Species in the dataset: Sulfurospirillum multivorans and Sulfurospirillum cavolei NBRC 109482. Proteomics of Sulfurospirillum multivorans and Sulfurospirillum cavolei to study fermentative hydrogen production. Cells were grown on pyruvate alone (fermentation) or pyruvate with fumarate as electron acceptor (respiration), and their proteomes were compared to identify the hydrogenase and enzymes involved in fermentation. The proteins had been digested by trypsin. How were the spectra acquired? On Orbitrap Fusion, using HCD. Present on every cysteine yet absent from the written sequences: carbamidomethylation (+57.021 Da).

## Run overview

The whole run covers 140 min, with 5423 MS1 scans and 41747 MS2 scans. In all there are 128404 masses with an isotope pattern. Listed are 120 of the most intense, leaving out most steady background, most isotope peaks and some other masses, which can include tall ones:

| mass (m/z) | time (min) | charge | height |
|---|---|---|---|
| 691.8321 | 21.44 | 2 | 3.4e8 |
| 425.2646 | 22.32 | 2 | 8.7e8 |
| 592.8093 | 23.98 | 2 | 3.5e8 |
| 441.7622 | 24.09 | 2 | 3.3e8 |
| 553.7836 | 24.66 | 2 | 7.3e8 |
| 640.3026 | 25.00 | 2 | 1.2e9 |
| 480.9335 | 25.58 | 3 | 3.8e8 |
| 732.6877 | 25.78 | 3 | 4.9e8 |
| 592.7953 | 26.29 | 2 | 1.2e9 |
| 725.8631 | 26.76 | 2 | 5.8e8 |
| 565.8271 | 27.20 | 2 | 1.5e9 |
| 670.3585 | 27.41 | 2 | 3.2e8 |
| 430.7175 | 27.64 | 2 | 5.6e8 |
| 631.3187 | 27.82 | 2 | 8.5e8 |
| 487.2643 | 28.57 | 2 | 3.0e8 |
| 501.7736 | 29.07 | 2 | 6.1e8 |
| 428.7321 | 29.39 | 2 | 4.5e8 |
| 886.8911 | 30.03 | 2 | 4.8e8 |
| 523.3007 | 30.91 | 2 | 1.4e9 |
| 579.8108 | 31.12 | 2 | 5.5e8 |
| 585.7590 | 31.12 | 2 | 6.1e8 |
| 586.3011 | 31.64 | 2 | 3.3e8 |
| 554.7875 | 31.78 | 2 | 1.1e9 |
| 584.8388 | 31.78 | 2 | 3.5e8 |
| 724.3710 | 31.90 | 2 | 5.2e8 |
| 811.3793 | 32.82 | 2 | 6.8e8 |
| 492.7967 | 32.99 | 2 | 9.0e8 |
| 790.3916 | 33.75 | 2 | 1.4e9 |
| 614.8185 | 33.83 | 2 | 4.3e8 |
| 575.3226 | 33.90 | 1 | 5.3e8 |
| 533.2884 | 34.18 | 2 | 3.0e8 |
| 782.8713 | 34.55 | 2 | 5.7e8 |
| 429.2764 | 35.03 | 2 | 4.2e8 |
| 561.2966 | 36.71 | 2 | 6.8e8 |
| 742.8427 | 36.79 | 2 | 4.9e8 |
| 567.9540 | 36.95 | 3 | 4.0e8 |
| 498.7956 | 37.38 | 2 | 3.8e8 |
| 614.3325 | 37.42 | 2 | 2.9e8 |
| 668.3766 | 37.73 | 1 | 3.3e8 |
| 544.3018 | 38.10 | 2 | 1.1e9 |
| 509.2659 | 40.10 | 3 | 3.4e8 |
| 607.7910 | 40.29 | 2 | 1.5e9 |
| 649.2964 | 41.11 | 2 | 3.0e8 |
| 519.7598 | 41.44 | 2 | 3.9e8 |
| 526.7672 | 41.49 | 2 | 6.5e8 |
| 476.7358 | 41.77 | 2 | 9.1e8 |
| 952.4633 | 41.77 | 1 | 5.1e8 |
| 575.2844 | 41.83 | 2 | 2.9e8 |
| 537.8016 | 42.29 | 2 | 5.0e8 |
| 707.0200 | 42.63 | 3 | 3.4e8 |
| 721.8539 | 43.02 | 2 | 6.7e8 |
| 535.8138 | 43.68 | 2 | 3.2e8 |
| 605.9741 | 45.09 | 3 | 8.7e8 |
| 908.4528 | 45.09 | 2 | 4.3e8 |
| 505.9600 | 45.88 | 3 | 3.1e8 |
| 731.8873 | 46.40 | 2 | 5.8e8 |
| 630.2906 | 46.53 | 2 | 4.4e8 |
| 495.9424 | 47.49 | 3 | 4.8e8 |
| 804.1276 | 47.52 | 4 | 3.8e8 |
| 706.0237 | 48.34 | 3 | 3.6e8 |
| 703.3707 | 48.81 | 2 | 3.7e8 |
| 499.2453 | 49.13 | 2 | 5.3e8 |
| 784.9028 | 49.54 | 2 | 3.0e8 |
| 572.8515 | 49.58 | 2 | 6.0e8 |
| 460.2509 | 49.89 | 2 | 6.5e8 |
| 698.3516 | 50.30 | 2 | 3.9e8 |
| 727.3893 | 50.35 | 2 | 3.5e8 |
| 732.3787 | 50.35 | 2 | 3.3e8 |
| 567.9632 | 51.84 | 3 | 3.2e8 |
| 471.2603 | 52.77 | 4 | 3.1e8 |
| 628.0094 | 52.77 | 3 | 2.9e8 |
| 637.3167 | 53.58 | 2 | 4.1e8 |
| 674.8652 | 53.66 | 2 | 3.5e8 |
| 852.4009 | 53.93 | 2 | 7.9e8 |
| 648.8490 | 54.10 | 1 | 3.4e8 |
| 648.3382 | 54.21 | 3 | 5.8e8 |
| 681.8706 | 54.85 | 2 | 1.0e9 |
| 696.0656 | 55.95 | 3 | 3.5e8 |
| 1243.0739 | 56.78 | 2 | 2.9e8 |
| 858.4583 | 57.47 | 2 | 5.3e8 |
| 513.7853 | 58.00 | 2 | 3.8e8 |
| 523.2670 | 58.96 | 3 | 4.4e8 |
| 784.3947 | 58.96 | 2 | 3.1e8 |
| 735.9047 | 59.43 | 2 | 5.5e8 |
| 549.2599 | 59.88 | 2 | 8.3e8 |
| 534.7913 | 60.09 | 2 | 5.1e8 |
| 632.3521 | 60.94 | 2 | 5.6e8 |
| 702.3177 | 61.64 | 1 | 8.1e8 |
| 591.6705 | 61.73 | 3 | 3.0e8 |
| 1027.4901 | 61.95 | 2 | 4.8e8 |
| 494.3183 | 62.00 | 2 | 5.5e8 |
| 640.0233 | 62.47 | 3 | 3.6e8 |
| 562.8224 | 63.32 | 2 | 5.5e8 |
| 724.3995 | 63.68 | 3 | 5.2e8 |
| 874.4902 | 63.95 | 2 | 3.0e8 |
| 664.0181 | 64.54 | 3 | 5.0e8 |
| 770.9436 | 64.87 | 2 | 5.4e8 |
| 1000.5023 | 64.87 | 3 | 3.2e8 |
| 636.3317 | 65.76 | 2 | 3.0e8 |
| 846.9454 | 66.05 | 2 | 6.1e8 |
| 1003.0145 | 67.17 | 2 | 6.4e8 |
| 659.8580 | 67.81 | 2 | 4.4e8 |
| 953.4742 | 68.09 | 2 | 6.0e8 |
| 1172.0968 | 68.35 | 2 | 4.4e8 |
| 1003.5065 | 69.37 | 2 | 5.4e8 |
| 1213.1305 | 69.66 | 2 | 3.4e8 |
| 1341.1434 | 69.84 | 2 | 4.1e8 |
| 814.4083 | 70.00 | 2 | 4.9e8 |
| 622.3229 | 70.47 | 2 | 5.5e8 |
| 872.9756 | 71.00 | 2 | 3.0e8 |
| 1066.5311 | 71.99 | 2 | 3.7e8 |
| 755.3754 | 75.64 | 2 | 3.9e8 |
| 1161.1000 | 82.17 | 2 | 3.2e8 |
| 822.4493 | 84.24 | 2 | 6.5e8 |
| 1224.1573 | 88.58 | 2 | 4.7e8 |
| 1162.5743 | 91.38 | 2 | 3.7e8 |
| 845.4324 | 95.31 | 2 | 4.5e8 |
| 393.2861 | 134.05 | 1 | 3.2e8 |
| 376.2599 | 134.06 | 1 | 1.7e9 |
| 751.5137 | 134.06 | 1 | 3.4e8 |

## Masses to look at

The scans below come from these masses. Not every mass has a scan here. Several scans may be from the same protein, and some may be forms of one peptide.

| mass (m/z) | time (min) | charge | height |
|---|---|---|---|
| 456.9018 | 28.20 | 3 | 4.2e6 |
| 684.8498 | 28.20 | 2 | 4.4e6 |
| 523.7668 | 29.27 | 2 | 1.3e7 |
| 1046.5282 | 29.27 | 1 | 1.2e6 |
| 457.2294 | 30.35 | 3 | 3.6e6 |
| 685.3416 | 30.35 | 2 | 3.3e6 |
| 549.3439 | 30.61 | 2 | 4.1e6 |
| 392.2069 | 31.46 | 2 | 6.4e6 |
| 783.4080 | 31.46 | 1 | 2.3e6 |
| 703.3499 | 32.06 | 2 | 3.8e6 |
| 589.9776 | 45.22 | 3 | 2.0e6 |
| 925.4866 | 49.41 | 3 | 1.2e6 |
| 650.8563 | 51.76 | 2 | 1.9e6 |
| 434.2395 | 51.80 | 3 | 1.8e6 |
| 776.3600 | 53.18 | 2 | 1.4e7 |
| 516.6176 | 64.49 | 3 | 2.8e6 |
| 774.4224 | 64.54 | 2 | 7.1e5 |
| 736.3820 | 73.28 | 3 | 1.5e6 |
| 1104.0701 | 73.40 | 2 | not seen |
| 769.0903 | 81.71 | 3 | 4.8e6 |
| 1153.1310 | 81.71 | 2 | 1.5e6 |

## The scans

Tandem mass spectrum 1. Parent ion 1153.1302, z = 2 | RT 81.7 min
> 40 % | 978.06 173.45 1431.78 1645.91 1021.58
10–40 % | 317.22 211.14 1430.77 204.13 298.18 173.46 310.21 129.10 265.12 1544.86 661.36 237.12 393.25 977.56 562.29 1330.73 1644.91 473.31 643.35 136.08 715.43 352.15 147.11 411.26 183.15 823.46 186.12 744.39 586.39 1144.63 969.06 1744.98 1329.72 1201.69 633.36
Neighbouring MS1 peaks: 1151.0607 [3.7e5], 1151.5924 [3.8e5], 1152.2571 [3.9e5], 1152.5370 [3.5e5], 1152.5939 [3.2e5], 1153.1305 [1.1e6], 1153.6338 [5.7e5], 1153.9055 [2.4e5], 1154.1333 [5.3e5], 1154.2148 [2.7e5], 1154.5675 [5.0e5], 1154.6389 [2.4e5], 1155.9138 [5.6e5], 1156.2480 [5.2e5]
Peak labels: {"y_1": 147.11, "y_2": 204.13, "y_3": 317.22, "y_5": 473.31, "y_6": 586.39, "y_7": 715.43, "y_12": 1329.72, "y_13": 1430.77, "y_15": 1644.91, "y_18++": 977.56, "b_2": 265.12, "b_3": 352.15, "b_5": 562.29, "b_6": 661.36, "y_1-H2O": 129.10, "y_2-H2O": 186.12, "b_6-H2O": 643.35, "b_7-H2O": 744.39, "a_2": 237.12, "a_6": 633.36, "int(SPL)": 298.18, "int(PLV)": 310.21, "int(PLVT)": 411.26, "imm. Y": 136.08, "y_12 iso1": 1330.73}
First choice: TYSPLVTITEEDIKELGVIGK
Posterior probability: 99%
Other contenders: none
From: Molybdopterin oxidoreductase, chain A (SMUL_0274, A0AA86AIZ4)

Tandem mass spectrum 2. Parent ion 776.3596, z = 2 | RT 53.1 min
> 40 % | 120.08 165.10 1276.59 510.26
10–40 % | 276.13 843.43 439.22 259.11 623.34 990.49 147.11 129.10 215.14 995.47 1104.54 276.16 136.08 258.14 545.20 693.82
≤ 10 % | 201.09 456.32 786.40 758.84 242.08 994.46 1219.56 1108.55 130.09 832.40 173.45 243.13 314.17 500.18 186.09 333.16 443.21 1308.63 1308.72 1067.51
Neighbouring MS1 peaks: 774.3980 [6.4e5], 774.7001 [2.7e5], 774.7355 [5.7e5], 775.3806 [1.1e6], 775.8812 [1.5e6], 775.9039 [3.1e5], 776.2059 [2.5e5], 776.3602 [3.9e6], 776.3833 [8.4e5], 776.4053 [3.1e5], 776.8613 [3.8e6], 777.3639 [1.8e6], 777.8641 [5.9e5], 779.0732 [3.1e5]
Peak labels: {"y_1": 147.11, "y_2": 276.16, "y_3": 439.22, "y_4": 510.26, "y_5": 623.34, "y_6": 786.40, "y_7": 843.43, "y_8": 990.49, "y_9": 1104.54, "y_10": 1219.56, "b_2": 276.13, "b_3": 333.16, "y_1-H2O": 129.10, "y_1-NH3": 130.09, "y_2-H2O": 258.14, "y_12-H2O++": 693.82, "b_2-NH3": 259.11, "b_5-NH3": 545.20, "int(QG)": 186.09, "imm. F": 120.08, "imm. Y": 136.08}
First choice: FQGDNFGYIAYEK
Posterior probability: 99%
Other contenders: none
From: Molybdopterin oxidoreductase, chain A (SMUL_0274, A0AA86AIZ4)

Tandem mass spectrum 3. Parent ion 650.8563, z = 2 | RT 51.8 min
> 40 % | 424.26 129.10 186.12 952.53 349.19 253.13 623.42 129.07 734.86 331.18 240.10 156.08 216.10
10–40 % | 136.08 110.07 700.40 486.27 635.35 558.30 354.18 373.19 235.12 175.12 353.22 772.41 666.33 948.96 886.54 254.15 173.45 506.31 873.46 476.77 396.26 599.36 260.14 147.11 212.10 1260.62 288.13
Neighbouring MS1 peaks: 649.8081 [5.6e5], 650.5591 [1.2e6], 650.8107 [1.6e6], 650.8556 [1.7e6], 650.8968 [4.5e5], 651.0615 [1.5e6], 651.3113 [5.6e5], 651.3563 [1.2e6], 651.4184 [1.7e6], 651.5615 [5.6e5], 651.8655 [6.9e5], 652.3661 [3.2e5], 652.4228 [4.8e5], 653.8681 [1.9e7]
Peak labels: {"y_1": 156.08, "y_2": 253.13, "y_3": 354.18, "y_8": 952.53, "y_8++": 476.77, "y_9++": 558.30, "b_2": 186.12, "b_3": 349.19, "y_2-H2O": 235.12, "b_3-H2O": 331.18, "int(PFQ)": 373.19, "int(PFQL)": 486.27, "int(PFQLI)": 599.36, "int(PFQLIT)": 700.40, "imm. H": 110.07, "imm. Y": 136.08}
First choice: GKYPFQLITPH
Posterior probability: 99%
Other contenders: none
From: Molybdopterin oxidoreductase, chain A (SMUL_0274, A0AA86AIZ4)

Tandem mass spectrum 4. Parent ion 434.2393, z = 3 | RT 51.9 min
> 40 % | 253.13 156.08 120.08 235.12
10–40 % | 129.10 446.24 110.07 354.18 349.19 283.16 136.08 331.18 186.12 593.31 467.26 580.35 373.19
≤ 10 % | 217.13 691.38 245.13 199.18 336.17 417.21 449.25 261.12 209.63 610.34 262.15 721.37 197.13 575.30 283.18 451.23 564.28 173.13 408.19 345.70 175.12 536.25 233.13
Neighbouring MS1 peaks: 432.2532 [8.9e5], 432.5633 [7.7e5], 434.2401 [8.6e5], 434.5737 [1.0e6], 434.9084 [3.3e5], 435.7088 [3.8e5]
Same neutral mass as scan 3, at another charge and at about the same time. The peaks in common include scan 3's b_2, b_3, y_1, y_2 and y_3.
Peak labels: {"y_1": 156.08, "y_2": 253.13, "y_3": 354.18, "y_4": 467.26, "y_5": 580.35, "b_2": 186.12, "b_3": 349.19, "b_4": 446.24, "b_5": 593.31, "b_6": 721.37, "y_2-H2O": 235.12, "y_3-H2O": 336.17, "y_4-H2O": 449.25, "y_6-NH3": 691.38, "y_6-H2O++": 345.70, "b_3-H2O": 331.18, "b_5-H2O": 575.30, "int(PF-CO)": 217.13, "int(YP-CO)": 233.13, "int(PF)": 245.13, "int(YP)": 261.12, "int(PFQ)": 373.19, "int(YPF)": 408.19, "int(YPFQ)": 536.25, "imm. H": 110.07, "imm. F": 120.08, "imm. Y": 136.08}
First choice: GKYPFQLITPH
Posterior probability: 99%
Other contenders: none
From: Molybdopterin oxidoreductase, chain A (SMUL_0274, A0AA86AIZ4)

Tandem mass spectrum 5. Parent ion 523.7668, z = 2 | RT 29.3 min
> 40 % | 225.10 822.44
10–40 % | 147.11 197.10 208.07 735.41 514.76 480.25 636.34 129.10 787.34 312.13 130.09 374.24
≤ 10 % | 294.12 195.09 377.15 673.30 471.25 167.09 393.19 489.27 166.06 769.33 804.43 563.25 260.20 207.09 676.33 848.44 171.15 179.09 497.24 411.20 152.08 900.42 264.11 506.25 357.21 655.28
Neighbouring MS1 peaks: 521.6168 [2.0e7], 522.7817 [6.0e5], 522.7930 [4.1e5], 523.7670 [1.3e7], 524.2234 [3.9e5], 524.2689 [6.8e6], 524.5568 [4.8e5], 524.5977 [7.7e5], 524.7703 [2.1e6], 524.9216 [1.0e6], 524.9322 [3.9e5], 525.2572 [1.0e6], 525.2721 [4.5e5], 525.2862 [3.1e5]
Peak labels: {"y_1": 147.11, "y_2": 260.20, "y_3": 374.24, "y_4": 489.27, "y_5": 636.34, "y_6": 735.41, "y_7": 822.44, "y_8++": 480.25, "b_2": 225.10, "b_3": 312.13, "b_4": 411.20, "b_6": 673.30, "b_7": 787.34, "b_8": 900.42, "y_1-H2O": 129.10, "y_1-NH3": 130.09, "y_3-NH3": 357.21, "y_7-H2O": 804.43, "y_8-H2O++": 471.25, "b_2-H2O": 207.09, "b_3-H2O": 294.12, "b_4-H2O": 393.19, "b_6-H2O": 655.28, "b_7-H2O": 769.33, "a_2": 197.10, "precursor-H2O++": 514.76, "int(FDN)": 377.15}
First choice: SHSVFDNIK
Posterior probability: 99%
Other contenders: none
From: Molybdopterin oxidoreductase, chain A (SMUL_0274, A0AA86AIZ4)

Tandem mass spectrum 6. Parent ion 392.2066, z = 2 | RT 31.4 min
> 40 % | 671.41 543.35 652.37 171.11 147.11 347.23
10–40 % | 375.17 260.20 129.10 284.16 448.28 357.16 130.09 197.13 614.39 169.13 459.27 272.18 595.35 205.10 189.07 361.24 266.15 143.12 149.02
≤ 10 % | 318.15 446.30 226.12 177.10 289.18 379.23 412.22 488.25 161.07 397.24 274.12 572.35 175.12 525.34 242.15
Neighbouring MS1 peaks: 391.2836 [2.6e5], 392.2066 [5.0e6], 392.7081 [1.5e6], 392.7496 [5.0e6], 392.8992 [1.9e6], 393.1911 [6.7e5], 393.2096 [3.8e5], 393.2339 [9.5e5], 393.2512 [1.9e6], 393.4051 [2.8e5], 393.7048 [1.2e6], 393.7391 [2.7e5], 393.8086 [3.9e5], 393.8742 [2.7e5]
Peak labels: {"y_1": 147.11, "y_2": 260.20, "y_3": 361.24, "y_4": 448.28, "y_5": 595.35, "y_6": 652.37, "b_2": 189.07, "y_1-H2O": 129.10, "y_1-NH3": 130.09, "a_2": 161.07}
First choice: MGFSTIK
Posterior probability: 99%
Other contenders: none
From: Molybdopterin oxidoreductase, chain A (SMUL_0274, A0AA86AIZ4)
Likely also present: IGAPVSLK, charge 2, m/z 392.75; its peaks: b_2 171.11, b_3 242.15, y_3 347.23, y_4 446.30, y_5 543.35, y_6 614.39, y_7 671.41

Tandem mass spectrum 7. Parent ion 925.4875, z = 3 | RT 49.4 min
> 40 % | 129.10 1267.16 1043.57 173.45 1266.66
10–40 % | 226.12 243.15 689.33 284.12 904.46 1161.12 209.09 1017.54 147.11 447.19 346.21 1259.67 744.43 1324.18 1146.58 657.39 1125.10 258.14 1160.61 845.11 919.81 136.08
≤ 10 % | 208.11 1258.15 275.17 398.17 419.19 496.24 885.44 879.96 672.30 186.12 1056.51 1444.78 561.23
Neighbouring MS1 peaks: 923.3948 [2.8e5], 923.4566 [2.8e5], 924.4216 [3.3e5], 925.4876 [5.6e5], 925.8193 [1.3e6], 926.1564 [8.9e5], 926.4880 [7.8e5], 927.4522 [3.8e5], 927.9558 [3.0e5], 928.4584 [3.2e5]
Peak labels: {"y_1": 147.11, "y_2": 275.17, "y_3": 346.21, "y_6": 657.39, "y_7": 744.43, "y_8": 904.46, "y_9": 1017.54, "y_10": 1146.58, "y_11": 1259.67, "y_13": 1444.78, "y_19++": 1043.57, "y_20++": 1125.10, "y_21++": 1160.61, "y_23++": 1266.66, "b_2": 243.15, "b_6": 689.33, "y_1-H2O": 129.10, "y_2-NH3": 258.14, "y_23-NH3++": 1258.15, "b_2-NH3": 226.12, "b_6-NH3": 672.30, "precursor-NH3+++": 919.81, "int(GK)": 186.12, "int(PDA)": 284.12, "int(NPDA)": 398.17, "int(PDAY)": 447.19, "imm. Y": 136.08, "y_21++ iso1": 1161.12, "y_23++ iso1": 1267.16}
First choice: KNPDAYPLTTQTGKLEICSPTLAQK
Posterior probability: 99%
Other contenders: none
From: Molybdopterin oxidoreductase, chain A (SMUL_0274, A0AA86AIZ4)

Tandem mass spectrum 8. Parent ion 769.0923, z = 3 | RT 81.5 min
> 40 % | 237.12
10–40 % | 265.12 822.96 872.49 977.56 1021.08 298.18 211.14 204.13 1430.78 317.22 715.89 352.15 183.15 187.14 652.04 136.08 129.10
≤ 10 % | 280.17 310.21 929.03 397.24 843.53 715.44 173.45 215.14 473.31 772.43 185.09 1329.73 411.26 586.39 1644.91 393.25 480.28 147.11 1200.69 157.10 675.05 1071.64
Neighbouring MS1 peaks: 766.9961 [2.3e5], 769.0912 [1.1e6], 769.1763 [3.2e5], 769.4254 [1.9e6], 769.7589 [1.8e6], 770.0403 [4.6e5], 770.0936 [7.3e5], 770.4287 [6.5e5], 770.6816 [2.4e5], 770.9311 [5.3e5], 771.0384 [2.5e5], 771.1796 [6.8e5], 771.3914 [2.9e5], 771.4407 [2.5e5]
Same neutral mass as scan 1, at another charge and at about the same time. Shared peaks include that scan's y_3, y_5, y_6, y_7, y_12, y_13, y_15 and y_18++.
Peak labels: {"y_1": 147.11, "y_2": 204.13, "y_3": 317.22, "y_5": 473.31, "y_6": 586.39, "y_7": 715.44, "y_8": 843.53, "y_10": 1071.64, "y_11": 1200.69, "y_12": 1329.73, "y_13": 1430.78, "y_13++": 715.89, "y_14++": 772.43, "y_15": 1644.91, "y_15++": 822.96, "y_16++": 872.49, "y_17++": 929.03, "y_18++": 977.56, "y_18+++": 652.04, "y_19++": 1021.08, "b_2": 265.12, "b_3": 352.15, "y_1-H2O": 129.10, "a_2": 237.12, "int(GV)": 157.10, "int(PL-CO)": 183.15, "int(SP)": 185.09, "int(TI-CO)": 187.14, "int(PL)": 211.14, "int(TI)": 215.14, "int(SPL-H2O)": 280.17, "int(SPL)": 298.18, "int(PLV)": 310.21, "int(SPLV)": 397.24, "int(PLVT)": 411.26, "imm. Y": 136.08}
First choice: TYSPLVTITEEDIKELGVIGK
Posterior probability: 99%
Other contenders: none
From: Molybdopterin oxidoreductase, chain A (SMUL_0274, A0AA86AIZ4)

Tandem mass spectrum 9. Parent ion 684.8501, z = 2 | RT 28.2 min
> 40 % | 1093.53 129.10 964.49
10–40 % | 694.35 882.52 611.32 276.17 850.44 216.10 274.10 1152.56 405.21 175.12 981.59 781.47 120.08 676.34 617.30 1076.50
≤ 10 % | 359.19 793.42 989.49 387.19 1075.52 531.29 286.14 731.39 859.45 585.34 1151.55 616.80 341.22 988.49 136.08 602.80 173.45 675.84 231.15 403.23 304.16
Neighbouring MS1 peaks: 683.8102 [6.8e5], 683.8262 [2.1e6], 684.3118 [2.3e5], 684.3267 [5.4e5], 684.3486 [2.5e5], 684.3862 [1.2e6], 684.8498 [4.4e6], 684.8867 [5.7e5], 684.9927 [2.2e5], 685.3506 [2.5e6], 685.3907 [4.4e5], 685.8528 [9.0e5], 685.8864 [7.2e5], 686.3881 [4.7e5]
Peak labels: {"y_1": 175.12, "y_2": 304.16, "y_3": 403.23, "y_4": 531.29, "y_5": 694.35, "y_6": 793.42, "y_7": 850.44, "y_8": 964.49, "y_9": 1093.53, "y_10++": 611.32, "b_2": 276.17, "b_3": 405.21, "y_9-H2O": 1075.52, "y_9-NH3": 1076.50, "y_10-NH3++": 602.80, "precursor-H2O++": 675.84, "precursor-NH3++": 676.34, "imm. F": 120.08, "imm. Y": 136.08}
First choice: FKENGVYQVER
Posterior probability: 99%
Other contenders: none
From: Molybdopterin oxidoreductase, chain A (SMUL_0274, A0AA86AIZ4)

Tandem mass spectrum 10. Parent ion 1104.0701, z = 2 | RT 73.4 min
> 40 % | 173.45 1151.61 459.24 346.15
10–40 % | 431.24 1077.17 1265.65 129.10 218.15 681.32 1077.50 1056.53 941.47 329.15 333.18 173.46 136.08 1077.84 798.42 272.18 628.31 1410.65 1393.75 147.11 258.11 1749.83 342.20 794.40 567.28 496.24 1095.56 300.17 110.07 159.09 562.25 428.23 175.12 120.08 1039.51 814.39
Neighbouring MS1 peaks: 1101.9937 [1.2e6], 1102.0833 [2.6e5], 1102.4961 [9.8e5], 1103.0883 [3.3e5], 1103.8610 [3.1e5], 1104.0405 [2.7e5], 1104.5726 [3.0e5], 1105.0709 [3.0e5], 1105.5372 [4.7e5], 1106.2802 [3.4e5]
Peak labels: {"y_1": 147.11, "y_2": 218.15, "y_3": 333.18, "y_4": 496.24, "y_5": 567.28, "y_6": 681.32, "y_7": 794.40, "y_8": 941.47, "y_10": 1151.61, "y_11": 1265.65, "y_12": 1393.75, "b_2": 300.17, "b_3": 428.23, "b_5": 628.31, "b_6": 814.39, "b_8": 1056.53, "y_1-H2O": 129.10, "b_8-NH3": 1039.51, "a_2": 272.18, "precursor-NH3++": 1095.56, "int(QE)": 258.11, "int(QEA)": 329.15, "imm. F": 120.08, "imm. Y": 136.08, "imm. W": 159.09}
First choice: WLQEAWKNPIFINAYDAK
Posterior probability: 99%
Other contenders: none
From: Molybdopterin oxidoreductase, chain A (SMUL_0274, A0AA86AIZ4)

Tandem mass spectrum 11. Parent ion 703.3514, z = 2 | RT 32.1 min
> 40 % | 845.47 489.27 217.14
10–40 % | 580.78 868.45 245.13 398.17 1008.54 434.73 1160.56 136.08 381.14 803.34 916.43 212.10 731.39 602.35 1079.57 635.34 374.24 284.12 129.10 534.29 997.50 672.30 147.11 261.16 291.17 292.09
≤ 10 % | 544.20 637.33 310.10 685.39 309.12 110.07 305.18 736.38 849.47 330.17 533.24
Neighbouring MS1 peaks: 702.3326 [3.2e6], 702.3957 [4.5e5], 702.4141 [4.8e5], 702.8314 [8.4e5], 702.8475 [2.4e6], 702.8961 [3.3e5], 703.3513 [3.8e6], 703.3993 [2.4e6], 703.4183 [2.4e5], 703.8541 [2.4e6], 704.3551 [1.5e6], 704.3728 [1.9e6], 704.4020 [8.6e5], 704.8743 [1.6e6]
Peak labels: {"y_1": 147.11, "y_3": 305.18, "y_5": 534.29, "y_6": 635.34, "y_8": 845.47, "y_9": 1008.54, "y_10": 1079.57, "b_2": 212.10, "b_4": 398.17, "y_1-H2O": 129.10, "y_7-NH3": 731.39, "y_12-H2O++": 637.33, "b_3-H2O": 309.12, "b_3-NH3": 310.10, "b_4-NH3": 381.14, "b_5-NH3": 544.20, "int(PDA)": 284.12, "imm. Y": 136.08}
First choice: NPDAYPLTTQTGK
Posterior probability: 99%
Other contenders: none
From: Molybdopterin oxidoreductase, chain A (SMUL_0274, A0AA86AIZ4)
Likely also present: MIYEHEIPTGSK, charge 2, m/z 702.85; its peaks: b_2 245.13, y_3 291.17, y_5 489.27, y_6 602.35, b_6 803.34, y_8 868.45, b_7 916.43, y_9 997.50, y_10 1160.56

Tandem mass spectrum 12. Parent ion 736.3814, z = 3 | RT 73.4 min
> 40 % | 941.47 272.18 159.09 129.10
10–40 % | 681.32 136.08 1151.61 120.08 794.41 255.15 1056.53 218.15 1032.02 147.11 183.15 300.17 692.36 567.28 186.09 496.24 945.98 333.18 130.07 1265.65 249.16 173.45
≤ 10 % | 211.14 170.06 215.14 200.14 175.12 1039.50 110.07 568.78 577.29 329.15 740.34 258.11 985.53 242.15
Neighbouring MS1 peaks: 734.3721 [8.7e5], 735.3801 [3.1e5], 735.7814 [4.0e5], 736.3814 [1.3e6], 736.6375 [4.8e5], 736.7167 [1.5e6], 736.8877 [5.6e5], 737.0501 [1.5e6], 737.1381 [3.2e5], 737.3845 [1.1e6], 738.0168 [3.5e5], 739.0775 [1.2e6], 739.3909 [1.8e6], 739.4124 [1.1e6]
The same neutral mass as scan 10, in a different charge state and at about the same time. Recurring here: that scan's y_3, y_4, y_5, y_6, y_7, y_8, y_10 and y_11.
Peak labels: {"y_1": 147.11, "y_2": 218.15, "y_3": 333.18, "y_4": 496.24, "y_5": 567.28, "y_6": 681.32, "y_7": 794.41, "y_8": 941.47, "y_10": 1151.61, "y_11": 1265.65, "b_2": 300.17, "b_8": 1056.53, "b_9++": 577.29, "y_1-H2O": 129.10, "y_16-NH3++": 945.98, "b_8-NH3": 1039.50, "b_9-NH3++": 568.78, "a_2": 272.18, "int(PI-CO)": 183.15, "int(NA)": 186.09, "int(PI)": 211.14, "int(LQ)": 242.15, "int(QE)": 258.11, "int(QEA)": 329.15, "imm. F": 120.08, "imm. Y": 136.08, "imm. W": 159.09}
First choice: WLQEAWKNPIFINAYDAK
Posterior probability: 99%
Other contenders: none
From: Molybdopterin oxidoreductase, chain A (SMUL_0274, A0AA86AIZ4)

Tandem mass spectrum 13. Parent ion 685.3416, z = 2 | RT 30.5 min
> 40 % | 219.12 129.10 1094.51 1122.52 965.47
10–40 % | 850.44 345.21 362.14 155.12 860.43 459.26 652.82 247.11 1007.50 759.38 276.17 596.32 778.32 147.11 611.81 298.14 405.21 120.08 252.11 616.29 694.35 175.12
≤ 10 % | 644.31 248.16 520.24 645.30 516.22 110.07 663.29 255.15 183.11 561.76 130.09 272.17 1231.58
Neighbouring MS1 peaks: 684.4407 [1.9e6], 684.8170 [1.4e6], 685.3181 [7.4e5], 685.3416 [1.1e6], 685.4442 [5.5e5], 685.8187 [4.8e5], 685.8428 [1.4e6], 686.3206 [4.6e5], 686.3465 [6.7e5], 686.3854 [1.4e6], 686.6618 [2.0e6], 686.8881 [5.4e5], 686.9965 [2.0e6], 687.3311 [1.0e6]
Compared with scan 9, the neutral mass is about 0.98 Da heavier. Recurring here: that scan's b_2, b_3, y_1, y_5 and y_7. Moved by the same mass, divided by the ion's charge: that scan's y_8 to 965.47, y_9 to 1094.51, y_10++ to 611.81.
Peak labels: {"y_1": 175.12, "y_5": 694.35, "y_7": 850.44, "y_8": 965.47, "y_9": 1094.51, "y_10++": 611.81, "b_2": 276.17, "b_3": 405.21, "b_4": 520.24, "imm. F": 120.08}
First choice: FKEN[+0.9840]GVYQVER
Posterior probability: 99%
Other contenders: none
From: Molybdopterin oxidoreductase, chain A (SMUL_0274, A0AA86AIZ4)

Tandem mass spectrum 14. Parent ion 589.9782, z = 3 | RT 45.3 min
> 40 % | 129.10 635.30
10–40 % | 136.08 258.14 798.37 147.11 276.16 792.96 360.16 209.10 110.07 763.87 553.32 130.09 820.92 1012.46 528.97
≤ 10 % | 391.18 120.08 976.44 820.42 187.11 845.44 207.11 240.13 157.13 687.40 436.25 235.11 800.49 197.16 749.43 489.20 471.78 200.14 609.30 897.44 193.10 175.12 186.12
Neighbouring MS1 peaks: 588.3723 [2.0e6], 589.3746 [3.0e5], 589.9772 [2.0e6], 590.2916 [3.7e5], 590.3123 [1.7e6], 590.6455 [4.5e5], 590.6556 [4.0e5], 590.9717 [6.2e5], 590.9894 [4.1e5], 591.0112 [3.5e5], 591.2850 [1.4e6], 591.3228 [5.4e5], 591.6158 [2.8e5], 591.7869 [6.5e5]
Peak labels: {"y_1": 147.11, "y_2": 276.16, "y_3": 391.18, "y_5": 635.30, "y_6": 798.37, "y_7": 897.44, "y_8": 1012.46, "y_13++": 763.87, "y_14++": 820.42, "b_8++": 436.25, "y_1-H2O": 129.10, "y_1-NH3": 130.09, "y_2-H2O": 258.14, "int(PFD)": 360.16, "int(PFDE)": 489.20, "imm. F": 120.08, "imm. Y": 136.08, "y_14++ iso1": 820.92}
First choice: KLGISEKDVYPFDEK
Posterior probability: 99%
Other contenders: none
From: Molybdopterin oxidoreductase, chain A (SMUL_0274, A0AA86AIZ4)

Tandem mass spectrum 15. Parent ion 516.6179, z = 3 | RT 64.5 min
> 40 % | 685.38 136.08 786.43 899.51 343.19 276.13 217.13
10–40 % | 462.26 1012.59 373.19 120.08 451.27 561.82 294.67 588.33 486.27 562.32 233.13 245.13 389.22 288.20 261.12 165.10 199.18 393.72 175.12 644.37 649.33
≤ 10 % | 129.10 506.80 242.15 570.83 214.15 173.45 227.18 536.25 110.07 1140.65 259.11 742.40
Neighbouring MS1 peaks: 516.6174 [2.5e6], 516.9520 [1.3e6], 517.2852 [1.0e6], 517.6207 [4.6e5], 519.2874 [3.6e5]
Peak labels: {"y_1": 175.12, "y_2": 288.20, "y_3": 451.27, "y_4": 588.33, "y_4++": 294.67, "y_5": 685.38, "y_5++": 343.19, "y_6": 786.43, "y_6++": 393.72, "y_7": 899.51, "y_8": 1012.59, "y_8++": 506.80, "y_9": 1140.65, "y_9++": 570.83, "y_10++": 644.37, "y_11+++": 462.26, "b_2": 261.12, "b_4": 536.25, "b_5": 649.33, "y_9-H2O++": 561.82, "y_9-NH3++": 562.32, "a_2": 233.13, "int(LI-CO)": 199.18, "int(QL-CO)": 214.15, "int(PF-CO)": 217.13, "int(LI)": 227.18, "int(QL)": 242.15, "int(PF)": 245.13, "int(FQ)": 276.13, "int(PFQ)": 373.19, "int(FQL)": 389.22, "int(PFQL)": 486.27, "imm. H": 110.07, "imm. F": 120.08, "imm. Y": 136.08}
First choice: YPFQLITPHYLR
Posterior probability: 99%
Other contenders: none
From: Molybdopterin oxidoreductase, chain A (SMUL_0274, A0AA86AIZ4)

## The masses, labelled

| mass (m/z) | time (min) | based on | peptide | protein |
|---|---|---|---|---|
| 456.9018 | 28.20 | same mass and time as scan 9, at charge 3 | FKENGVYQVER | Molybdopterin oxidoreductase, chain A (A0AA86AIZ4) |
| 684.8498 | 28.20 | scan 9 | FKENGVYQVER | Molybdopterin oxidoreductase, chain A (A0AA86AIZ4) |
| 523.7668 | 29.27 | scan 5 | SHSVFDNIK | Molybdopterin oxidoreductase, chain A (A0AA86AIZ4) |
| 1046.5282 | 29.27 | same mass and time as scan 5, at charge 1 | SHSVFDNIK | Molybdopterin oxidoreductase, chain A (A0AA86AIZ4) |
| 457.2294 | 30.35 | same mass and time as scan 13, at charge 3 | FKEN[+0.9840]GVYQVER | Molybdopterin oxidoreductase, chain A (A0AA86AIZ4) |
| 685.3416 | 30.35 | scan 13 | FKEN[+0.9840]GVYQVER | Molybdopterin oxidoreductase, chain A (A0AA86AIZ4) |
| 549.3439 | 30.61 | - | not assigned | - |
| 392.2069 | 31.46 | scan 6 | MGFSTIK | Molybdopterin oxidoreductase, chain A (A0AA86AIZ4) |
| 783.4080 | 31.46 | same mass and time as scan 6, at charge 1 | MGFSTIK | Molybdopterin oxidoreductase, chain A (A0AA86AIZ4) |
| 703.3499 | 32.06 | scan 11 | NPDAYPLTTQTGK | Molybdopterin oxidoreductase, chain A (A0AA86AIZ4) |
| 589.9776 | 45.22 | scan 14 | KLGISEKDVYPFDEK | Molybdopterin oxidoreductase, chain A (A0AA86AIZ4) |
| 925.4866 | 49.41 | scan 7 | KNPDAYPLTTQTGKLEICSPTLAQK | Molybdopterin oxidoreductase, chain A (A0AA86AIZ4) |
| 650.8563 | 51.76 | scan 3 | GKYPFQLITPH | Molybdopterin oxidoreductase, chain A (A0AA86AIZ4) |
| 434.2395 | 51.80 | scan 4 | GKYPFQLITPH | Molybdopterin oxidoreductase, chain A (A0AA86AIZ4) |
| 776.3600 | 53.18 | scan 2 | FQGDNFGYIAYEK | Molybdopterin oxidoreductase, chain A (A0AA86AIZ4) |
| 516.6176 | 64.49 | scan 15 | YPFQLITPHYLR | Molybdopterin oxidoreductase, chain A (A0AA86AIZ4) |
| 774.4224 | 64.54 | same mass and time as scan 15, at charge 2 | YPFQLITPHYLR | Molybdopterin oxidoreductase, chain A (A0AA86AIZ4) |
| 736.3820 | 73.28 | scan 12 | WLQEAWKNPIFINAYDAK | Molybdopterin oxidoreductase, chain A (A0AA86AIZ4) |
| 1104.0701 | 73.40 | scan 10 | WLQEAWKNPIFINAYDAK | Molybdopterin oxidoreductase, chain A (A0AA86AIZ4) |
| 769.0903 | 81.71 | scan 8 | TYSPLVTITEEDIKELGVIGK | Molybdopterin oxidoreductase, chain A (A0AA86AIZ4) |
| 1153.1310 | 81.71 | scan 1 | TYSPLVTITEEDIKELGVIGK | Molybdopterin oxidoreductase, chain A (A0AA86AIZ4) |

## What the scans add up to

- Scans 1, 2, 3, 4, 5, 6, 7, 8, 9, 10, 11, 12, 13, 14 and 15: 11 peptides of Molybdopterin oxidoreductase, chain A (SMUL_0274, A0AA86AIZ4). These scans cover residues 593-607, 626-646, 657-680, 683-707, 711-717, 742-755 and 757-783 of its 881 residues.